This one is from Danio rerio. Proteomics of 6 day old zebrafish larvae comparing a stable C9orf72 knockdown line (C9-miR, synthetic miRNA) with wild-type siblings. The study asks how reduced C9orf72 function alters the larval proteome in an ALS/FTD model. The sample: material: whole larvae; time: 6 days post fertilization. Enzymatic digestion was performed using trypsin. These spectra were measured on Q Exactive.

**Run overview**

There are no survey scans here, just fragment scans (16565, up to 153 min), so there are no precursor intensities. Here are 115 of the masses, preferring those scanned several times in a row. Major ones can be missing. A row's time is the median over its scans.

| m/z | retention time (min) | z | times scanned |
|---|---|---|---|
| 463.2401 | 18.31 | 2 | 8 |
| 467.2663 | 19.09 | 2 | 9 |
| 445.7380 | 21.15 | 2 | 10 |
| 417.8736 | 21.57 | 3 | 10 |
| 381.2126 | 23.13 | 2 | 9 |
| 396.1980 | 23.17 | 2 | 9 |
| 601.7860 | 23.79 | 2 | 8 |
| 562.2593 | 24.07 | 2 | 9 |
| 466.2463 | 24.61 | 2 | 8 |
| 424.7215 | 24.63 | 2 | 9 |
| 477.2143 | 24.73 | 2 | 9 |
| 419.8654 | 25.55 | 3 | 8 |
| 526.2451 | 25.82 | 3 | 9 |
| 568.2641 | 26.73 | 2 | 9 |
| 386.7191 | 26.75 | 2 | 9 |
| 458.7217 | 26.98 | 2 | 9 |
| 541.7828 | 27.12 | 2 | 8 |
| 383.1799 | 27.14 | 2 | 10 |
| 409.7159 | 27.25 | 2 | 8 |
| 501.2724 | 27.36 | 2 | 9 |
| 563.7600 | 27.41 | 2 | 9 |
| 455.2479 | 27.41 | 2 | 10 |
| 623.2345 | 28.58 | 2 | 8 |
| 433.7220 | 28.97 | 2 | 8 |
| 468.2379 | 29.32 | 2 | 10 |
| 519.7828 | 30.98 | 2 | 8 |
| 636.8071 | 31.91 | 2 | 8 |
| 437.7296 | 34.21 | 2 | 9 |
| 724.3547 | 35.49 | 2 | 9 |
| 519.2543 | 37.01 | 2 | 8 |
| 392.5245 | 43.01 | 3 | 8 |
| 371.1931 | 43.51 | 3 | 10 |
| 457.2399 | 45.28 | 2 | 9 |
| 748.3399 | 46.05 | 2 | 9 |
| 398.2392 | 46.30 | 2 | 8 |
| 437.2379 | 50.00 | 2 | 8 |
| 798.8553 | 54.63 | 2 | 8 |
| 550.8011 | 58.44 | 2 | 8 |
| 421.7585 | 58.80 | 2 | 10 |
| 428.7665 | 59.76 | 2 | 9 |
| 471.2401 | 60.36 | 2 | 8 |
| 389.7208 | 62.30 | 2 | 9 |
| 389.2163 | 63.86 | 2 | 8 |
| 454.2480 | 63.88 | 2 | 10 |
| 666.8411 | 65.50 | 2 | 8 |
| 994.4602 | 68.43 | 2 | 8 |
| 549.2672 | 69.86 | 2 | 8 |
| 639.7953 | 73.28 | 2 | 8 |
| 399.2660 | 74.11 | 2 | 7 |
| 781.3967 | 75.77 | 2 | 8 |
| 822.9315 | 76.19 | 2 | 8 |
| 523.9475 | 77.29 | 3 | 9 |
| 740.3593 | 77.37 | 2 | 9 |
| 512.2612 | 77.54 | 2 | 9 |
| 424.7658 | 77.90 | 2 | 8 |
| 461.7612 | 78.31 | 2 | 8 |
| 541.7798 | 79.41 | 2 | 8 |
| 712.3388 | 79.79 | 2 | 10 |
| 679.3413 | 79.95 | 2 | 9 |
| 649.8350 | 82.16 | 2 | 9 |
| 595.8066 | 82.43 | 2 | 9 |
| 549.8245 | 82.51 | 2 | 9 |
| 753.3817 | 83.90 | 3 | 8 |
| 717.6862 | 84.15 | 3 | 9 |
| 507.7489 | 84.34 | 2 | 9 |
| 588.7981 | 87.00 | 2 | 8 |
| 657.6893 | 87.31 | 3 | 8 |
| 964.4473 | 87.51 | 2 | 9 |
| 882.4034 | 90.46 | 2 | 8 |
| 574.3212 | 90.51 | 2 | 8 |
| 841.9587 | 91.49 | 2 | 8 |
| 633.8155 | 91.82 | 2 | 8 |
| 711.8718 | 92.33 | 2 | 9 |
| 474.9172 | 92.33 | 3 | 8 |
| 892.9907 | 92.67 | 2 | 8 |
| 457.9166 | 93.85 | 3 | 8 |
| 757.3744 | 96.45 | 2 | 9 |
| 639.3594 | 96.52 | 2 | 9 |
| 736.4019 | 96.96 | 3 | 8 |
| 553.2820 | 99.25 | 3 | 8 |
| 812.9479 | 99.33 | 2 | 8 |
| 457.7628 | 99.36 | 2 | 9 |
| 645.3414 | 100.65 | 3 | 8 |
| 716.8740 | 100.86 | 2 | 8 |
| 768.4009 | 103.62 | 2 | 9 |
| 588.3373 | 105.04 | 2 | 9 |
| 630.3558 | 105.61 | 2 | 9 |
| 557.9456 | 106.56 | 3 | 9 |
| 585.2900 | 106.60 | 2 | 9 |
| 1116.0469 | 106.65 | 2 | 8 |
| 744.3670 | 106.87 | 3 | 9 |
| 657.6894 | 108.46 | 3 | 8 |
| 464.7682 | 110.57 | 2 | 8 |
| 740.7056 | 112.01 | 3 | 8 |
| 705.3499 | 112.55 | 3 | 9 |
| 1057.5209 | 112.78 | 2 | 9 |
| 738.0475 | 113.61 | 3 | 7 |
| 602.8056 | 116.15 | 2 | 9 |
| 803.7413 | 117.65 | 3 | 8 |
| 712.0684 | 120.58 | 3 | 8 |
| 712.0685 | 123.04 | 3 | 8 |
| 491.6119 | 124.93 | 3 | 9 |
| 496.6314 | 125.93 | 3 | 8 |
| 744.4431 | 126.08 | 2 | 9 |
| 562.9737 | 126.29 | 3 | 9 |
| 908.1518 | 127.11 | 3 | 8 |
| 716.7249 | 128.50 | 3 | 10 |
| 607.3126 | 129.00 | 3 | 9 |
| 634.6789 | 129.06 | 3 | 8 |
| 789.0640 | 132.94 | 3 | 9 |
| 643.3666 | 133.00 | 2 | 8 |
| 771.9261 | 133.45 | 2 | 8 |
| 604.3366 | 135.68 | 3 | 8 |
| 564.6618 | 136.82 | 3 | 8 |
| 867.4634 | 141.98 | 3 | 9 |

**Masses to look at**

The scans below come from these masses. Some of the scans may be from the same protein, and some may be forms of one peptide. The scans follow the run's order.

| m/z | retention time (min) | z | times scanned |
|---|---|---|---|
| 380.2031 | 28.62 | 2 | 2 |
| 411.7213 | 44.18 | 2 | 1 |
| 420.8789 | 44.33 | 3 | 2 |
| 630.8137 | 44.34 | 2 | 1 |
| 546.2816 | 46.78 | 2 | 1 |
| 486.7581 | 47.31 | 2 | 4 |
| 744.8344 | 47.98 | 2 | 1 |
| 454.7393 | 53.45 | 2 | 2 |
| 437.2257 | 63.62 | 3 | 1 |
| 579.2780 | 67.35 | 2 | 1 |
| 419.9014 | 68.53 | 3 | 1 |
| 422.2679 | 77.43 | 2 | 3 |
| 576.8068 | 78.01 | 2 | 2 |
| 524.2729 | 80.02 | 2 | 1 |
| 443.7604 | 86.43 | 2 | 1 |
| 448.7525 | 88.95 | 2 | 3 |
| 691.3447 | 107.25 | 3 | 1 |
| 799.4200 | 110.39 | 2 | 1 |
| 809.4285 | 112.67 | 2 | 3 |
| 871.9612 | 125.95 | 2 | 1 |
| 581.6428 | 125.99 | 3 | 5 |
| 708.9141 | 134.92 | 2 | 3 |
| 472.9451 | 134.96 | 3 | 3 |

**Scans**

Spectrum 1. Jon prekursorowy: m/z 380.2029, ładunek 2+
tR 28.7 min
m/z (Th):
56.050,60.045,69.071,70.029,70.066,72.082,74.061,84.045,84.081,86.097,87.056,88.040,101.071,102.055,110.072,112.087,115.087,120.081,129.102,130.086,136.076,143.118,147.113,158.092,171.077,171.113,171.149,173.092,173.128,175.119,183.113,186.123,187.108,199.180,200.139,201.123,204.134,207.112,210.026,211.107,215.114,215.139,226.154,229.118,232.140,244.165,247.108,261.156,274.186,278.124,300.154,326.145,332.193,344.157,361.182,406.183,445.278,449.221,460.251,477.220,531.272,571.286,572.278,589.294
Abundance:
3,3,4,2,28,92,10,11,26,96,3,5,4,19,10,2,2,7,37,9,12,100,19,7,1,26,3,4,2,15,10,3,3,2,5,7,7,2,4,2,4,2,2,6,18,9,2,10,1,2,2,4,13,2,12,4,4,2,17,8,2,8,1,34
Putative IDs:
#1 GIEQNAK: tentative, 50%
Marked peaks:
immonium E-H2O: 84.05
immonium K-NH3: 84.08
immonium L/I: 86.10
immonium N: 87.06
immonium Q: 101.07
immonium E: 102.06
y1-H2O: 129.10
y1-NH3: 130.09
a2: 143.12
y1: 147.11
b2: 171.11
y2-H2O: 200.14
y2-NH3: 201.12
b3: 300.15
y3: 332.19
y4: 460.25
y5-H2O: 571.29
y5: 589.29

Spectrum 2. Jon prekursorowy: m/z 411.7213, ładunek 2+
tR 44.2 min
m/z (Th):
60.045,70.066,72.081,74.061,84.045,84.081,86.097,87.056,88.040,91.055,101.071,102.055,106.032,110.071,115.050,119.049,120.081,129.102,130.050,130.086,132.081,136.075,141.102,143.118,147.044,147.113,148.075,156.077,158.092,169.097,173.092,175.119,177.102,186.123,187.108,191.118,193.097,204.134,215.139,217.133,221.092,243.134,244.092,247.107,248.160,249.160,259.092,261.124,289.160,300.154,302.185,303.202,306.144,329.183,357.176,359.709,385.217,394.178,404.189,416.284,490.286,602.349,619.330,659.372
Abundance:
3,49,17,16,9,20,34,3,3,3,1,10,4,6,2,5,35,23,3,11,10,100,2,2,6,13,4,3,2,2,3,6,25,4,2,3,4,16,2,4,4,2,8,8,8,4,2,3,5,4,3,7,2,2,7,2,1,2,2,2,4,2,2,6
Putative IDs:
#1 YGGELVGK: confident, 99%
Marked peaks:
immonium V: 72.08
immonium E-H2O: 84.05
immonium K-NH3: 84.08
immonium L/I: 86.10
immonium E: 102.06
y1-H2O: 129.10
y1-NH3: 130.09
immonium Y: 136.08
y1: 147.11
y2-H2O: 186.12
y2-NH3: 187.11
a2: 193.10
y2: 204.13
b2: 221.09
internal GGE: 244.09
internal GEL: 300.15
y3: 303.20
internal GGEL: 357.18
y4: 416.28
y6: 602.35
y7: 659.37

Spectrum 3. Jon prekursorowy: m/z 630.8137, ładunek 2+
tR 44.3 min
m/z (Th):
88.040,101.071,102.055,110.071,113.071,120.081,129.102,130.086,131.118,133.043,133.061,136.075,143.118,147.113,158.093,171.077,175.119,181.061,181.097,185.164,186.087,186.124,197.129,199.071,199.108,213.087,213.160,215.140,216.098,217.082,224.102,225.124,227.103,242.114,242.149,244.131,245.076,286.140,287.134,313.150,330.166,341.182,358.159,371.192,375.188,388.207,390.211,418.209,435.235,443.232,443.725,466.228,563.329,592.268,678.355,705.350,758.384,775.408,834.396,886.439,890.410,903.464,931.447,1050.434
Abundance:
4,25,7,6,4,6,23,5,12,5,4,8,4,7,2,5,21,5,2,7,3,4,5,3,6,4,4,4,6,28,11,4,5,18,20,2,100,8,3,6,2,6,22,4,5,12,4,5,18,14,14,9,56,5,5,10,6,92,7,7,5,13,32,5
Putative IDs:
#1 DELQPDKPYR: confident, 99%
Marked peaks:
a1: 88.04
immonium Q: 101.07
immonium E: 102.06
immonium Y: 136.08
y1-NH3: 158.09
y1: 175.12
internal PD: 213.09
a2: 217.08
internal LQ: 242.15
internal DK: 244.13
b2: 245.08
a3: 330.17
internal PDK: 341.18
b3: 358.16
internal ELQ: 371.19
y6++: 388.21
y3-NH3: 418.21
y3: 435.24
y7-H2O++: 443.23
y7-NH3++: 443.73
y4: 563.33
y5: 678.36
y6-NH3: 758.38
y6: 775.41
y7-NH3: 886.44
y7: 903.46

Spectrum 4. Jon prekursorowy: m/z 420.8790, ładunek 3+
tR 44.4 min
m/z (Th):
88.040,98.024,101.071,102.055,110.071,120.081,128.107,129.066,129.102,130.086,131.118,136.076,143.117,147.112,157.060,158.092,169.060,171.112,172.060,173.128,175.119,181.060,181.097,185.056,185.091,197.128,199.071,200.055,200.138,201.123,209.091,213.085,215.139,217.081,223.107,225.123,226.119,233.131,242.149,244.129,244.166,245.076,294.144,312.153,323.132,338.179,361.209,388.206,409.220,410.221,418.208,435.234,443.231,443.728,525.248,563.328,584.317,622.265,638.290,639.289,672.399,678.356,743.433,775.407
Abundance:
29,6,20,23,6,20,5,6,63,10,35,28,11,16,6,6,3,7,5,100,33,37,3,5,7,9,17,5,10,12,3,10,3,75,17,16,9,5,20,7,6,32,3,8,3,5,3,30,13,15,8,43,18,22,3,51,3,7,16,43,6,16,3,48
The same neutral mass as scan 3, in a different charge state and at about the same time. Shared peaks include scan 3's b2, y1, y3, y4, y5, y6 and y6++.
Putative IDs:
#1 DELQPDKPYR: confident, 99%
Marked peaks:
a1: 88.04
immonium Q: 101.07
immonium E: 102.06
immonium Y: 136.08
y1-NH3: 158.09
y1: 175.12
a2: 217.08
b2: 245.08
y2: 338.18
y6++: 388.21
y3-NH3: 418.21
y3: 435.23
y7-H2O++: 443.23
y7-NH3++: 443.73
y4: 563.33
y5: 678.36
y6: 775.41

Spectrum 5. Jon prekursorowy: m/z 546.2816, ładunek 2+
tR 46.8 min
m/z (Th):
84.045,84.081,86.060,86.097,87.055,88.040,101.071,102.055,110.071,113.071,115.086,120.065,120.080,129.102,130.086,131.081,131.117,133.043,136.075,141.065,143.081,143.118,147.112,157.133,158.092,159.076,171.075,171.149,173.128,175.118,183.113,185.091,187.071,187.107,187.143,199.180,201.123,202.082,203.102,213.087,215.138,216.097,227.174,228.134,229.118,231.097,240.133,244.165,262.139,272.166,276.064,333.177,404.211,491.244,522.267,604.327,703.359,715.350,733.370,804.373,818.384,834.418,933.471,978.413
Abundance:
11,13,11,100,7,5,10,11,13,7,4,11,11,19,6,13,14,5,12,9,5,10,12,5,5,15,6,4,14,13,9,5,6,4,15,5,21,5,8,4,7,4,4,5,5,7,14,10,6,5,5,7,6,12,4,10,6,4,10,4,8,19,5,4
Putative IDs:
#1 GTVTEISAADK: confident, 99%
Marked peaks:
immonium E-H2O: 84.05
immonium K-NH3: 84.08
immonium L/I: 86.10
immonium D: 88.04
immonium E: 102.06
y1-H2O: 129.10
y1-NH3: 130.09
a2: 131.08
b2-H2O: 141.07
y1: 147.11
b2: 159.08
b3-H2O: 240.13
y2: 262.14
y3: 333.18
y4: 404.21
y5: 491.24
y6: 604.33
y7: 733.37
y8: 834.42

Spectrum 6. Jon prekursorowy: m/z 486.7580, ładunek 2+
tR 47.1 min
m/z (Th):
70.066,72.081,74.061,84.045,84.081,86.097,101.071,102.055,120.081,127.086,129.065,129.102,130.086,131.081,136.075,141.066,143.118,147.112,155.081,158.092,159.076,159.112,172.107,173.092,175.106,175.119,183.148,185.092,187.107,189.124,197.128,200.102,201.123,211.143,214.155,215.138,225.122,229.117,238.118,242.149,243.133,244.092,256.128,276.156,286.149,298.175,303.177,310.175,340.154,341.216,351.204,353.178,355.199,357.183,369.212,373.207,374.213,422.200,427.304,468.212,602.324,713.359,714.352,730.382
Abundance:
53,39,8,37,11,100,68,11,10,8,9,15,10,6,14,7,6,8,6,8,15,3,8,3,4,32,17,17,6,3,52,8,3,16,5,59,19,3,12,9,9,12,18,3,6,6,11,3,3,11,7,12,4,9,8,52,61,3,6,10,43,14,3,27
Putative IDs:
#1 ELQDIAQR: confident, 98%
Marked peaks:
immonium E-H2O: 84.05
immonium L/I: 86.10
immonium Q: 101.07
a1: 102.06
y1-NH3: 158.09
internal AQ-CO: 172.11
y1: 175.12
internal AQ: 200.10
internal DI-CO: 201.12
internal LQ-CO: 214.16
a2: 215.14
b2-H2O: 225.12
internal DI: 229.12
internal LQ: 242.15
b2: 243.13
internal QD: 244.09
y2-NH3: 286.15
y2: 303.18
b3-H2O: 353.18
y3-NH3: 357.18
y3: 374.21
b4-H2O: 468.21
y5: 602.32
y6-NH3: 713.36
y6: 730.38

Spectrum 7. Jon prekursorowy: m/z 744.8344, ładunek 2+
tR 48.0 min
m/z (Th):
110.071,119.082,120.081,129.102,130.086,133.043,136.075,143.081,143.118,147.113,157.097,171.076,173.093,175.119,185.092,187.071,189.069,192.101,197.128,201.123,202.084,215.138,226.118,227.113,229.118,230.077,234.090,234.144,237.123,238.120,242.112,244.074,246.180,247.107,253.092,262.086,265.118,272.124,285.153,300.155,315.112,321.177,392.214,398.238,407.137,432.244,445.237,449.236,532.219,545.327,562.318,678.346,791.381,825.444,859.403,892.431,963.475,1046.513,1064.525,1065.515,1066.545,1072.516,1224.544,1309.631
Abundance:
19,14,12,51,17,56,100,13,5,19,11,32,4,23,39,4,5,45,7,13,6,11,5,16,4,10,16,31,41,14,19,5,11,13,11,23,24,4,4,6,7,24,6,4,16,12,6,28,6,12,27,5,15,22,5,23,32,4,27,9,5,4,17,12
Putative IDs:
#1 YTC(cam)TATNDLGASSK: confident, 99%
Marked peaks:
y1-H2O: 129.10
y1-NH3: 130.09
immonium C(cam): 133.04
immonium Y: 136.08
y1: 147.11
internal TA: 173.09
internal DL-CO: 201.12
internal ND-CO: 202.08
internal DL: 229.12
internal ND: 230.08
internal TC(cam)-CO: 234.09
y2: 234.14
a2: 237.12
internal TC(cam)-H2O: 244.07
b2-H2O: 247.11
internal TC(cam): 262.09
b2: 265.12
y3: 321.18
y4: 392.21
b3-H2O: 407.14
y5: 449.24
y6: 562.32
y8: 791.38
y9: 892.43
y10: 963.48
y11-H2O: 1046.51
y11: 1064.53
y12: 1224.54

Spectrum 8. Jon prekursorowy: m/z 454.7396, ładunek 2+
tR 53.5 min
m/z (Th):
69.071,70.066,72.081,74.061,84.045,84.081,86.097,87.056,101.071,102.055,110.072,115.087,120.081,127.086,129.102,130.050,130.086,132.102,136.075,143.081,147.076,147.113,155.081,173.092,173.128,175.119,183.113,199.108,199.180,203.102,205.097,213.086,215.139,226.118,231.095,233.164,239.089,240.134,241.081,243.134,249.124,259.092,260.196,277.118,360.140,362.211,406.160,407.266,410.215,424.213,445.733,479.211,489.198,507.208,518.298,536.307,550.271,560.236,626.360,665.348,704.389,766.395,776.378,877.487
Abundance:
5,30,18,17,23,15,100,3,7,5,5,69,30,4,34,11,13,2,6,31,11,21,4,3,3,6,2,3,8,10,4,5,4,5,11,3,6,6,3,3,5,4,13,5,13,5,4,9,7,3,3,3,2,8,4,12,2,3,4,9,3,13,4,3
Putative IDs:
#1 AATEEFIK: confident, 99%
Marked peaks:
immonium T: 74.06
immonium E-H2O: 84.05
immonium K-NH3: 84.08
immonium L/I: 86.10
immonium E: 102.06
a2: 115.09
immonium F: 120.08
y1-H2O: 129.10
y1-NH3: 130.09
b2: 143.08
y1: 147.11
internal AT-H2O: 155.08
internal AT: 173.09
b3-H2O: 226.12
internal EE-H2O: 241.08
internal EF-CO: 249.12
internal EE: 259.09
y2: 260.20
internal EF: 277.12
internal TEE: 360.14
internal EEF: 406.16
y3: 407.27
y7-H2O++: 410.22
prec-H2O++: 445.73
internal TEEF: 507.21
y4-H2O: 518.30
y4: 536.31
y5: 665.35
y6: 766.40

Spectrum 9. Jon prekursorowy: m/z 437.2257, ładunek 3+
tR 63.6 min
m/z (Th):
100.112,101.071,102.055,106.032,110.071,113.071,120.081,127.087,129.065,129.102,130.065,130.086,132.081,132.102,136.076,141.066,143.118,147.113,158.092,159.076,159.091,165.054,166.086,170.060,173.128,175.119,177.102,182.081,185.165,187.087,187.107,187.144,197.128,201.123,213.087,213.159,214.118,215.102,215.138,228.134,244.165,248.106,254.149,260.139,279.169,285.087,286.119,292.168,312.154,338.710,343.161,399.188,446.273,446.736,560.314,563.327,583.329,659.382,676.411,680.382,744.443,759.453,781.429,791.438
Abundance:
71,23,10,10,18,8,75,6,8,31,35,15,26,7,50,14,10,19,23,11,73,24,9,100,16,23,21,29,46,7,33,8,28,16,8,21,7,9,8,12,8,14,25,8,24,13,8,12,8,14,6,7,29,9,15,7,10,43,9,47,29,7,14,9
Putative IDs:
#1 WDVQTPHGTIR: confident, 99%
Marked peaks:
immonium Q: 101.07
immonium H: 110.07
y1-NH3: 158.09
immonium W: 159.09
y1: 175.12
y5++: 292.17
y4: 446.27
y8-NH3++: 446.74
y5: 583.33
y6: 680.38
y7: 781.43

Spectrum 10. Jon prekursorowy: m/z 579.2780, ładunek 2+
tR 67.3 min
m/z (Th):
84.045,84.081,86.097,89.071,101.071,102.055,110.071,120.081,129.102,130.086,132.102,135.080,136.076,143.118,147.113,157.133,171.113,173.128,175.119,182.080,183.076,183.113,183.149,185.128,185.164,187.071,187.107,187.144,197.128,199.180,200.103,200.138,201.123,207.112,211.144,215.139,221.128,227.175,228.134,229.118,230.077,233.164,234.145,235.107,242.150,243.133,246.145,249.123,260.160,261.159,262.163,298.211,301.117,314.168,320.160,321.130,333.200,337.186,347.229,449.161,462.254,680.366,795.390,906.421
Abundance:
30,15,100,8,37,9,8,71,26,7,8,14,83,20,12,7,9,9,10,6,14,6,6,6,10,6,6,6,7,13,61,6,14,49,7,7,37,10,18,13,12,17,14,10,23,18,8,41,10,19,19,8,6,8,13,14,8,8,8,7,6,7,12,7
Putative IDs:
#1 AYQDAFDISK: confident, 99%
Marked peaks:
immonium Q-NH3: 84.05
immonium K-NH3: 84.08
immonium L/I: 86.10
immonium Q: 101.07
immonium F: 120.08
y1-H2O: 129.10
y1-NH3: 130.09
immonium Y: 136.08
y1: 147.11
a2: 207.11
y2: 234.15
b2: 235.11
y3: 347.23
y4: 462.25
y6: 680.37
y7: 795.39
y8-NH3: 906.42

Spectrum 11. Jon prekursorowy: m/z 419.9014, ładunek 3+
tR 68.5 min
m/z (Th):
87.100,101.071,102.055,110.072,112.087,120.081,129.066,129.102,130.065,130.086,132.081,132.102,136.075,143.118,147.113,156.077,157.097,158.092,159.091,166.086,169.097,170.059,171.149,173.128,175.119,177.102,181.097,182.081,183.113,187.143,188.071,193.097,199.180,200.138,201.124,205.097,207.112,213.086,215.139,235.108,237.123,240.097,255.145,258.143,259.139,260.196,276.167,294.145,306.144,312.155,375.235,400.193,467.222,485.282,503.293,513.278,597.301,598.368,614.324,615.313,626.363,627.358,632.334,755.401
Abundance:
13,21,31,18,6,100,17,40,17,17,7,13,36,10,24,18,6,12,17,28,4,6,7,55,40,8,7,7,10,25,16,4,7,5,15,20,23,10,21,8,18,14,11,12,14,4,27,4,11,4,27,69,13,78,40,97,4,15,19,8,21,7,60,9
Putative IDs:
#1 RENLLEQVTR: confident, 99%
Marked peaks:
immonium Q: 101.07
immonium E: 102.06
immonium R-NH3: 112.09
y1-NH3: 158.09
y1: 175.12
y2-NH3: 259.14
y2: 276.17
y3: 375.24
b3: 400.19
y4-H2O: 485.28
y4: 503.29
b4: 513.28
a5: 598.37
y5-H2O: 614.32
y5-NH3: 615.31
b5: 626.36
y5: 632.33
b6: 755.40

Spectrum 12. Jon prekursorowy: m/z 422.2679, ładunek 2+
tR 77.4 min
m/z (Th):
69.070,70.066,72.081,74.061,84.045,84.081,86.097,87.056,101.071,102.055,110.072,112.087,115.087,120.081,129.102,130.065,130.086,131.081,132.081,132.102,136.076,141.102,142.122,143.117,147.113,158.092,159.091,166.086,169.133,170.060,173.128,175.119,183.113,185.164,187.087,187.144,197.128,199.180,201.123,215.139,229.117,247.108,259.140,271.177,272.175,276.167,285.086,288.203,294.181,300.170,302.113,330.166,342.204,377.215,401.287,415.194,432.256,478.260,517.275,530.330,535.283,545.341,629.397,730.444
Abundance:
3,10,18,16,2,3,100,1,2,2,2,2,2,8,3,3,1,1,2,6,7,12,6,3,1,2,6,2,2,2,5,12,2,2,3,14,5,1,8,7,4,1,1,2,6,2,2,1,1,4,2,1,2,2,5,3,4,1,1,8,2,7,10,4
Putative IDs:
#1 ITVELLR: fairly confident, 95%
Marked peaks:
immonium V: 72.08
immonium T: 74.06
immonium E-H2O: 84.05
immonium L/I: 86.10
immonium E: 102.06
immonium R-NH3: 112.09
y1-NH3: 158.09
internal TV-CO: 173.13
y1: 175.12
internal TV-H2O: 183.11
a2: 187.14
b2-H2O: 197.13
internal TV: 201.12
b2: 215.14
internal VE: 229.12
y2-NH3: 271.18
y2: 288.20
internal TVE: 330.17
internal VEL: 342.20
y3: 401.29
y4: 530.33
y5: 629.40
y6: 730.44

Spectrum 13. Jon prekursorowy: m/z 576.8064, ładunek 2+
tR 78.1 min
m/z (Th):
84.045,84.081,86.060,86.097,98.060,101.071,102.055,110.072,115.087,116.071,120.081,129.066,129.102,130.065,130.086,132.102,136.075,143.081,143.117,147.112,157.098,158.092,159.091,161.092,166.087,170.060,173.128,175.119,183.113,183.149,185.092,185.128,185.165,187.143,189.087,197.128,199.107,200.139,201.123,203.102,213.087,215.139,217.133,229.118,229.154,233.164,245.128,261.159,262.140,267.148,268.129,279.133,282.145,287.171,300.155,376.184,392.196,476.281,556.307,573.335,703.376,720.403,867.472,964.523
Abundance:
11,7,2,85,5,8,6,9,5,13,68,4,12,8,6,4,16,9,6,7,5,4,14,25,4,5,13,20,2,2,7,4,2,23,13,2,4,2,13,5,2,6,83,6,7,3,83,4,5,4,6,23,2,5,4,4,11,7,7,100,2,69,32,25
Putative IDs:
#1 TSPFFPTTVR: confident, 99%
Marked peaks:
immonium F: 120.08
y1-NH3: 158.09
a2: 161.09
y1: 175.12
b2: 189.09
b3-H2O: 268.13
internal PTT-H2O: 282.15
y5++: 287.17
internal PTT: 300.16
internal PFF: 392.20
y4: 476.28
y5-NH3: 556.31
y5: 573.34
y6-NH3: 703.38
y6: 720.40
y7: 867.47
y8: 964.52

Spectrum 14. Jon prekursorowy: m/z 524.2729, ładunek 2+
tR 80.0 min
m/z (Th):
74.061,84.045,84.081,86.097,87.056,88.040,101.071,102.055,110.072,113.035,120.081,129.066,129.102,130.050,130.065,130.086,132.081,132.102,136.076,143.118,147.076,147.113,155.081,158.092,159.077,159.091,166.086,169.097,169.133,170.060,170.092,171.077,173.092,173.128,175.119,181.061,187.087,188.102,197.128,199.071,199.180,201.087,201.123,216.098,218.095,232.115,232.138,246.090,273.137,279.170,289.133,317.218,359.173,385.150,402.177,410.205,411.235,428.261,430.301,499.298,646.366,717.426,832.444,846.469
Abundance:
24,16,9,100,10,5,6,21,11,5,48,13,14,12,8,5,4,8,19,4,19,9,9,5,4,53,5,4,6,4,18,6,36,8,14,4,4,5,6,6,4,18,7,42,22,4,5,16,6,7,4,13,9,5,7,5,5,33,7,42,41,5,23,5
Putative IDs:
#1 TNWFAPVGR: confident, 99%
Marked peaks:
a1: 74.06
immonium N: 87.06
immonium F: 120.08
y1-NH3: 158.09
immonium W: 159.09
y1: 175.12
a2: 188.10
b2-NH3: 199.07
b2: 216.10
y2: 232.14
b3-NH3: 385.15
b3: 402.18
y4-NH3: 411.24
y4: 428.26
y5: 499.30
y6: 646.37
y7: 832.44

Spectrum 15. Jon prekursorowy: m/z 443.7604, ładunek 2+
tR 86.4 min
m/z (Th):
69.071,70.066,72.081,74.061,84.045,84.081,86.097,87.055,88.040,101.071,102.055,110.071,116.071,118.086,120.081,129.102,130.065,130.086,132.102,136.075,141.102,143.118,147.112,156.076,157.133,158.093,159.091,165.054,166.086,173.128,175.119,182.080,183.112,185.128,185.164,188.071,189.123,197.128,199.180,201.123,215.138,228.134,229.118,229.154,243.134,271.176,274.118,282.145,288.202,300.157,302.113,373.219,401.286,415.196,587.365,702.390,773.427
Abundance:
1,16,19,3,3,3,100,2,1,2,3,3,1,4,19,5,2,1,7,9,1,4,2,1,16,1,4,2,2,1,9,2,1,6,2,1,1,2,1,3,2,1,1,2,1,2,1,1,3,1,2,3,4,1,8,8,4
Putative IDs:
#1 LADWLIR: confident, 99%
Marked peaks:
immonium L/I: 86.10
immonium D: 88.04
a2: 157.13
y1-NH3: 158.09
immonium W: 159.09
y1: 175.12
b2: 185.13
y2-NH3: 271.18
internal DW-CO: 274.12
b3-H2O: 282.15
y2: 288.20
b3: 300.16
internal DW: 302.11
y3: 401.29
internal DWL: 415.20
y4: 587.37
y5: 702.39
y6: 773.43

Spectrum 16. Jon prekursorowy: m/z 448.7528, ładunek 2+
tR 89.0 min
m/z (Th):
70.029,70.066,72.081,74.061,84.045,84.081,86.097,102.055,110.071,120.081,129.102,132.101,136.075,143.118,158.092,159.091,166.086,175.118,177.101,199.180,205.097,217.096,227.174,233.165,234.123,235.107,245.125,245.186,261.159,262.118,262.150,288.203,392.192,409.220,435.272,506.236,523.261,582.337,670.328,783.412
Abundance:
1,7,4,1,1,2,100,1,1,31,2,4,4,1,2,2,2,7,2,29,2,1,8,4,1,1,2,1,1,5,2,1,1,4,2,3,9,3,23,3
Putative IDs:
#1 LLFNFSR: confident, 99%
Marked peaks:
immonium L/I: 86.10
immonium F: 120.08
y1-NH3: 158.09
y1: 175.12
a2: 199.18
internal FS-H2O: 217.10
b2: 227.17
internal LF-CO: 233.17
internal FN-CO: 234.12
internal FS: 235.11
y2-NH3: 245.13
internal LF: 261.16
internal FN: 262.12
y2: 262.15
y3-NH3: 392.19
y3: 409.22
y4-NH3: 506.24
y4: 523.26
y5: 670.33
y6: 783.41

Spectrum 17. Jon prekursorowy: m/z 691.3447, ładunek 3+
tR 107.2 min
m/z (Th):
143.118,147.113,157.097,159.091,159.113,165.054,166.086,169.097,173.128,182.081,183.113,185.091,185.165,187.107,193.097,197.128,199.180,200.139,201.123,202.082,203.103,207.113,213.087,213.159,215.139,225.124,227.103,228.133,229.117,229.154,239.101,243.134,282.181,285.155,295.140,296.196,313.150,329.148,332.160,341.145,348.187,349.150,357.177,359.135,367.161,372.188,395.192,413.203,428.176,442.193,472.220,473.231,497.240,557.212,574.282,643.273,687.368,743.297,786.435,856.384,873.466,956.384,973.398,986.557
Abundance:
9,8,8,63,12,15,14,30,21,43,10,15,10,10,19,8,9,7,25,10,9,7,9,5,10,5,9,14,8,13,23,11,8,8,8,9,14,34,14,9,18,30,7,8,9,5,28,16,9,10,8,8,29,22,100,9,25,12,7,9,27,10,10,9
Putative IDs:
#1 ETPSQEDWLISVLPENSK: fairly confident, 90%
Marked peaks:
y1: 147.11
immonium W: 159.09
y3-NH3++: 166.09
a2: 203.10
b2-H2O: 213.09
internal PSQ-H2O: 295.14
internal PSQ: 313.15
internal PEN: 341.15
y3: 348.19
internal PENS: 428.18
internal PSQE: 442.19
y5: 574.28
y6: 687.37
internal PSQEDW: 743.30
y7: 786.44
y8: 873.47
b8: 973.40
y9: 986.56

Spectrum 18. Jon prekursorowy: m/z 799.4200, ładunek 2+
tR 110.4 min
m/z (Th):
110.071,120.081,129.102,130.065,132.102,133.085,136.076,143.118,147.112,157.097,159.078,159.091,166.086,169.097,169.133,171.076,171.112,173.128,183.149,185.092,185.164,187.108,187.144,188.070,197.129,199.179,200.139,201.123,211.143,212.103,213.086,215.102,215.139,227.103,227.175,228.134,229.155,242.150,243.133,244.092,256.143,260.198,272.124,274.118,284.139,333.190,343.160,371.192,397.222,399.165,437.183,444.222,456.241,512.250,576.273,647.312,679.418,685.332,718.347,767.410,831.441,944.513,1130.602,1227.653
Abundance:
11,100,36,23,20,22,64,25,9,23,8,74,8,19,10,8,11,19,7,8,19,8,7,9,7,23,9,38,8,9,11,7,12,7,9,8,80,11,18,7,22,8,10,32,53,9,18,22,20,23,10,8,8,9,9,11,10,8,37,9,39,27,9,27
Putative IDs:
#1 VGVDPWIIAADQWK: confident, 99%
Marked peaks:
a2: 129.10
y1: 147.11
b2: 157.10
immonium W: 159.09
internal GVD: 272.12
y2: 333.19
b4: 371.19
internal PWI: 397.22
internal DPW: 399.17
y3-NH3: 444.22
internal DPWI: 512.25
y4: 576.27
y5: 647.31
y6: 718.35
b7: 767.41
y7: 831.44
y8: 944.51
y9: 1130.60
y10: 1227.65

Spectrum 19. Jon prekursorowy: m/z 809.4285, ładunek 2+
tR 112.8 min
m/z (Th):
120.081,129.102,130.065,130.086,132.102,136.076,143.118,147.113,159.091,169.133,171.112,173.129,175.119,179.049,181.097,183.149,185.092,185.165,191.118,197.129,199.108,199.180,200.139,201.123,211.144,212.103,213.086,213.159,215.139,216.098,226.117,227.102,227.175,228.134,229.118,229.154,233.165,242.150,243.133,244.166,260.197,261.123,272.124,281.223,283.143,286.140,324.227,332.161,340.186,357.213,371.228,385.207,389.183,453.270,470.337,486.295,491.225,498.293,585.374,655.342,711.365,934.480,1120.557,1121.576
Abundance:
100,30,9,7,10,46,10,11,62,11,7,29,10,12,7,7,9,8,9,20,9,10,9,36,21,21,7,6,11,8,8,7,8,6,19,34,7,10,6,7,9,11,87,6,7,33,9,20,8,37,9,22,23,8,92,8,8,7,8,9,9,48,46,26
Putative IDs:
#1 VGDLLWGYEDPLLK: confident, 99%
Marked peaks:
a2: 129.10
y1-NH3: 130.09
immonium Y: 136.08
y1: 147.11
immonium W: 159.09
y2: 260.20
b3: 272.12
internal GDL: 286.14
internal PLL: 324.23
a4: 357.21
b4: 385.21
y4: 470.34
b5: 498.29
y8: 934.48
y9: 1120.56

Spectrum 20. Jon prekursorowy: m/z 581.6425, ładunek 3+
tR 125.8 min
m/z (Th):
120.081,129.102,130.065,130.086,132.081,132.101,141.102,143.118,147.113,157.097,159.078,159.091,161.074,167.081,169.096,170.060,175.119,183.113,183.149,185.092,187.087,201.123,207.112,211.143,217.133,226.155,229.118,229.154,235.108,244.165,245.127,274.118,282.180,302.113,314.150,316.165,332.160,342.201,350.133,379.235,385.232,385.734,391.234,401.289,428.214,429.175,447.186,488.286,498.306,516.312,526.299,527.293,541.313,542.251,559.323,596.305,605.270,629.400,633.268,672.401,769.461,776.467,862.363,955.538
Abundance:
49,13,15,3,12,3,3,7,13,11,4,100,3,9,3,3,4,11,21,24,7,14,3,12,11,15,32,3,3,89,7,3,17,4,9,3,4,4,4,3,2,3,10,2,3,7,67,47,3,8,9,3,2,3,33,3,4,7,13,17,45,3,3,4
Putative IDs:
#1 LDIPSFDWPIAPFPK: confident, 99%
Marked peaks:
immonium F: 120.08
y1-H2O: 129.10
y1-NH3: 130.09
internal AP-CO: 141.10
y1: 147.11
internal PS-CO: 157.10
immonium W: 159.09
internal PS-H2O: 167.08
internal AP: 169.10
internal IP-CO: 183.15
internal PS: 185.09
a2: 201.12
internal SF-CO: 207.11
internal IP: 211.14
internal PF-CO: 217.13
y2-H2O: 226.16
b2: 229.12
internal SF: 235.11
y2: 244.17
internal PF: 245.13
internal DW-CO: 274.12
internal PIA: 282.18
internal DW: 302.11
internal PSF-H2O: 314.15
internal APF: 316.17
internal PSF: 332.16
b3: 342.20
internal SFD: 350.13
internal PIAP: 379.24
y7++: 385.23
y3: 391.23
internal PSFD: 447.19
y4: 488.29
internal PIAPF: 526.30
y5: 559.32
internal PSFDW: 633.27
y6: 672.40
y7: 769.46
y8: 955.54

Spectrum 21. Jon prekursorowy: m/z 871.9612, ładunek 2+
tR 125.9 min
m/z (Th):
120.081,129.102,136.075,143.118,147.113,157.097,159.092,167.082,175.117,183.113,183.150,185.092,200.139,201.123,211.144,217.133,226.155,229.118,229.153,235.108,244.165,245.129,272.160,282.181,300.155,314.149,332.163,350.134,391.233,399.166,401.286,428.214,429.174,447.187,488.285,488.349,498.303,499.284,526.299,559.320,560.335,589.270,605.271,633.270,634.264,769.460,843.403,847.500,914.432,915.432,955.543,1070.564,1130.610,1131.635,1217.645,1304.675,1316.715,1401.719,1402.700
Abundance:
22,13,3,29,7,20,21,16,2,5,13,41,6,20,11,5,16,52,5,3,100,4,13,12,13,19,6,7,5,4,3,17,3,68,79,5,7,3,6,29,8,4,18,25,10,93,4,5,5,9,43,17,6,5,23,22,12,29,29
Same neutral mass as scan 20, in a different charge state and at about the same time. Shared peaks include scan 20's b2, y1, y2, y3, y4, y5, y7 and y8.
Putative IDs:
#1 LDIPSFDWPIAPFPK: confident, 99%
Marked peaks:
immonium F: 120.08
y1-H2O: 129.10
y1: 147.11
internal PS-CO: 157.10
immonium W: 159.09
internal PS-H2O: 167.08
internal IP-CO: 183.15
internal PS: 185.09
a2: 201.12
internal IP: 211.14
internal PF-CO: 217.13
y2-H2O: 226.16
b2: 229.12
internal SF: 235.11
y2: 244.17
internal PF: 245.13
internal PIA: 282.18
internal PSF-H2O: 314.15
internal PSF: 332.16
internal SFD: 350.13
y3: 391.23
internal DWP: 399.17
internal PSFD: 447.19
y4: 488.29
internal PIAPF: 526.30
y5: 559.32
internal PSFDW: 633.27
y7: 769.46
y8: 955.54
y9: 1070.56
y10: 1217.65
y11: 1304.68
y12: 1401.72

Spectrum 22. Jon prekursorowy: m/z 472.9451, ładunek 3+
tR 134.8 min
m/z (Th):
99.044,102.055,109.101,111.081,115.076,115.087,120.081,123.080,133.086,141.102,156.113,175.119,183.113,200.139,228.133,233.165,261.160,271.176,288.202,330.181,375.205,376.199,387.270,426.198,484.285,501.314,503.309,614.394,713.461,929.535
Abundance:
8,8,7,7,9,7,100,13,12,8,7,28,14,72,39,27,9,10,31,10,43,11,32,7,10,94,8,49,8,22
Putative IDs:
#1 NLFLSEVLNVIR: confident, 99%
Marked peaks:
immonium E: 102.06
immonium F: 120.08
y1: 175.12
a2: 200.14
b2: 228.13
internal LF-CO: 233.17
internal LF: 261.16
y2-NH3: 271.18
y2: 288.20
b3: 375.21
y3: 387.27
y4-NH3: 484.29
y4: 501.31
y5: 614.39
y6: 713.46
y8: 929.54

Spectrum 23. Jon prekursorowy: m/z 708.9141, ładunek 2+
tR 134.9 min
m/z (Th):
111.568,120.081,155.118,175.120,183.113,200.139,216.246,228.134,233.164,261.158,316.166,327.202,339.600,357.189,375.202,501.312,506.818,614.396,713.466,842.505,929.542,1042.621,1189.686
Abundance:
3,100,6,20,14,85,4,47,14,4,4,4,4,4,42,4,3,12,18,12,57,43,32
Same neutral mass as scan 22, in a different charge state and at about the same time. Recurring here: that scan's b2, b3, y1, y4, y5, y6 and y8.
Putative IDs:
#1 NLFLSEVLNVIR: confident, 99%
Marked peaks:
immonium F: 120.08
y1: 175.12
a2: 200.14
b2: 228.13
internal LF-CO: 233.16
internal LF: 261.16
internal VLN: 327.20
b3-H2O: 357.19
b3: 375.20
y4: 501.31
y5: 614.40
y6: 713.47
y7: 842.51
y8: 929.54
y9: 1042.62
y10: 1189.69

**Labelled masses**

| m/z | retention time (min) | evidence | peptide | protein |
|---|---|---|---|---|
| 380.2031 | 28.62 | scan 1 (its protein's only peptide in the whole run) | GIEQNAK (uncertain) | Uncharacterized protein (A0AC58ID95), if the peptide is right (rests on one peptide) |
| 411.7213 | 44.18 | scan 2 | YGGELVGK | slc4a4a |
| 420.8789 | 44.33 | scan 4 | DELQPDKPYR | abat |
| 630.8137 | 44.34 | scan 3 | DELQPDKPYR | abat |
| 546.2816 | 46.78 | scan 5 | GTVTEISAADK | xpnpep1 |
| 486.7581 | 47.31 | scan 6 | ELQDIAQR | aldocb |
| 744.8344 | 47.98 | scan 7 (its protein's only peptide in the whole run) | YTC(cam)TATNDLGASSK | si:ch211-74m13.1 (rests on one peptide) |
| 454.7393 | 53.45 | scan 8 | AATEEFIK | aldocb (or a close relative) |
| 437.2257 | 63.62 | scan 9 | WDVQTPHGTIR | dmgdh |
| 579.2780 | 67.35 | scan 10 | AYQDAFDISK | ywhabb |
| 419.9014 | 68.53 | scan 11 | RENLLEQVTR | abat |
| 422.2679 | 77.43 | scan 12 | ITVELLR | xpnpep1 |
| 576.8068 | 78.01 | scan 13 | TSPFFPTTVR | slc4a4a |
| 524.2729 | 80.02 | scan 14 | TNWFAPVGR | dmgdh |
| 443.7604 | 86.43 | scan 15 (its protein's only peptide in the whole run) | LADWLIR | cd36 (rests on one peptide) |
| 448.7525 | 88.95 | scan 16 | LLFNFSR | slc4a4a |
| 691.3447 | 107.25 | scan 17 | ETPSQEDWLISVLPENSK | xpnpep1 |
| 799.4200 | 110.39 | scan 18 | VGVDPWIIAADQWK | xpnpep1 |
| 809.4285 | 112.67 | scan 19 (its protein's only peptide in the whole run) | VGDLLWGYEDPLLK | scarb2c (rests on one peptide) |
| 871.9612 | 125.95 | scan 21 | LDIPSFDWPIAPFPK | abat |
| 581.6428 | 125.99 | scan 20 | LDIPSFDWPIAPFPK | abat |
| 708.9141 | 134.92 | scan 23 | NLFLSEVLNVIR | abat |
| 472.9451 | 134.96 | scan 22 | NLFLSEVLNVIR | abat |

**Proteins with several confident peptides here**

- Scans 2, 13 and 16: 3 peptides of Solute carrier family 4 member 4a isoform X1 (slc4a4a, A0AC58JKC2). These scans cover residues 609-615, 747-754 and 785-794 of its 1165 residues.
- Scans 3, 4, 11, 20, 21, 22 and 23: 4 peptides of 4-aminobutyrate aminotransferase, mitochondrial isoform X1 (abat, A0AC58IH31). These scans cover residues 236-250, 368-377 and 389-410 of its 500 residues.
- Scans 5, 12, 17 and 18: 4 peptides of Xaa-Pro aminopeptidase 1 (xpnpep1, A0A286Y8E9). These scans cover residues 10-16, 104-135 and 360-370 of its 625 residues.
- Scans 6 and 8: 2 peptides of Fructose-bisphosphate aldolase C-B (aldocb, Q8JH70). These scans cover residues 15-22 and 323-330 of its 363 residues. 1 of the peptides could also come from a close relative.
- Scans 9 and 14: 2 peptides of Dimethylglycine dehydrogenase, mitochondrial (dmgdh, A0AC58IBU5). These scans cover residues 228-238 and 510-518 of its 862 residues.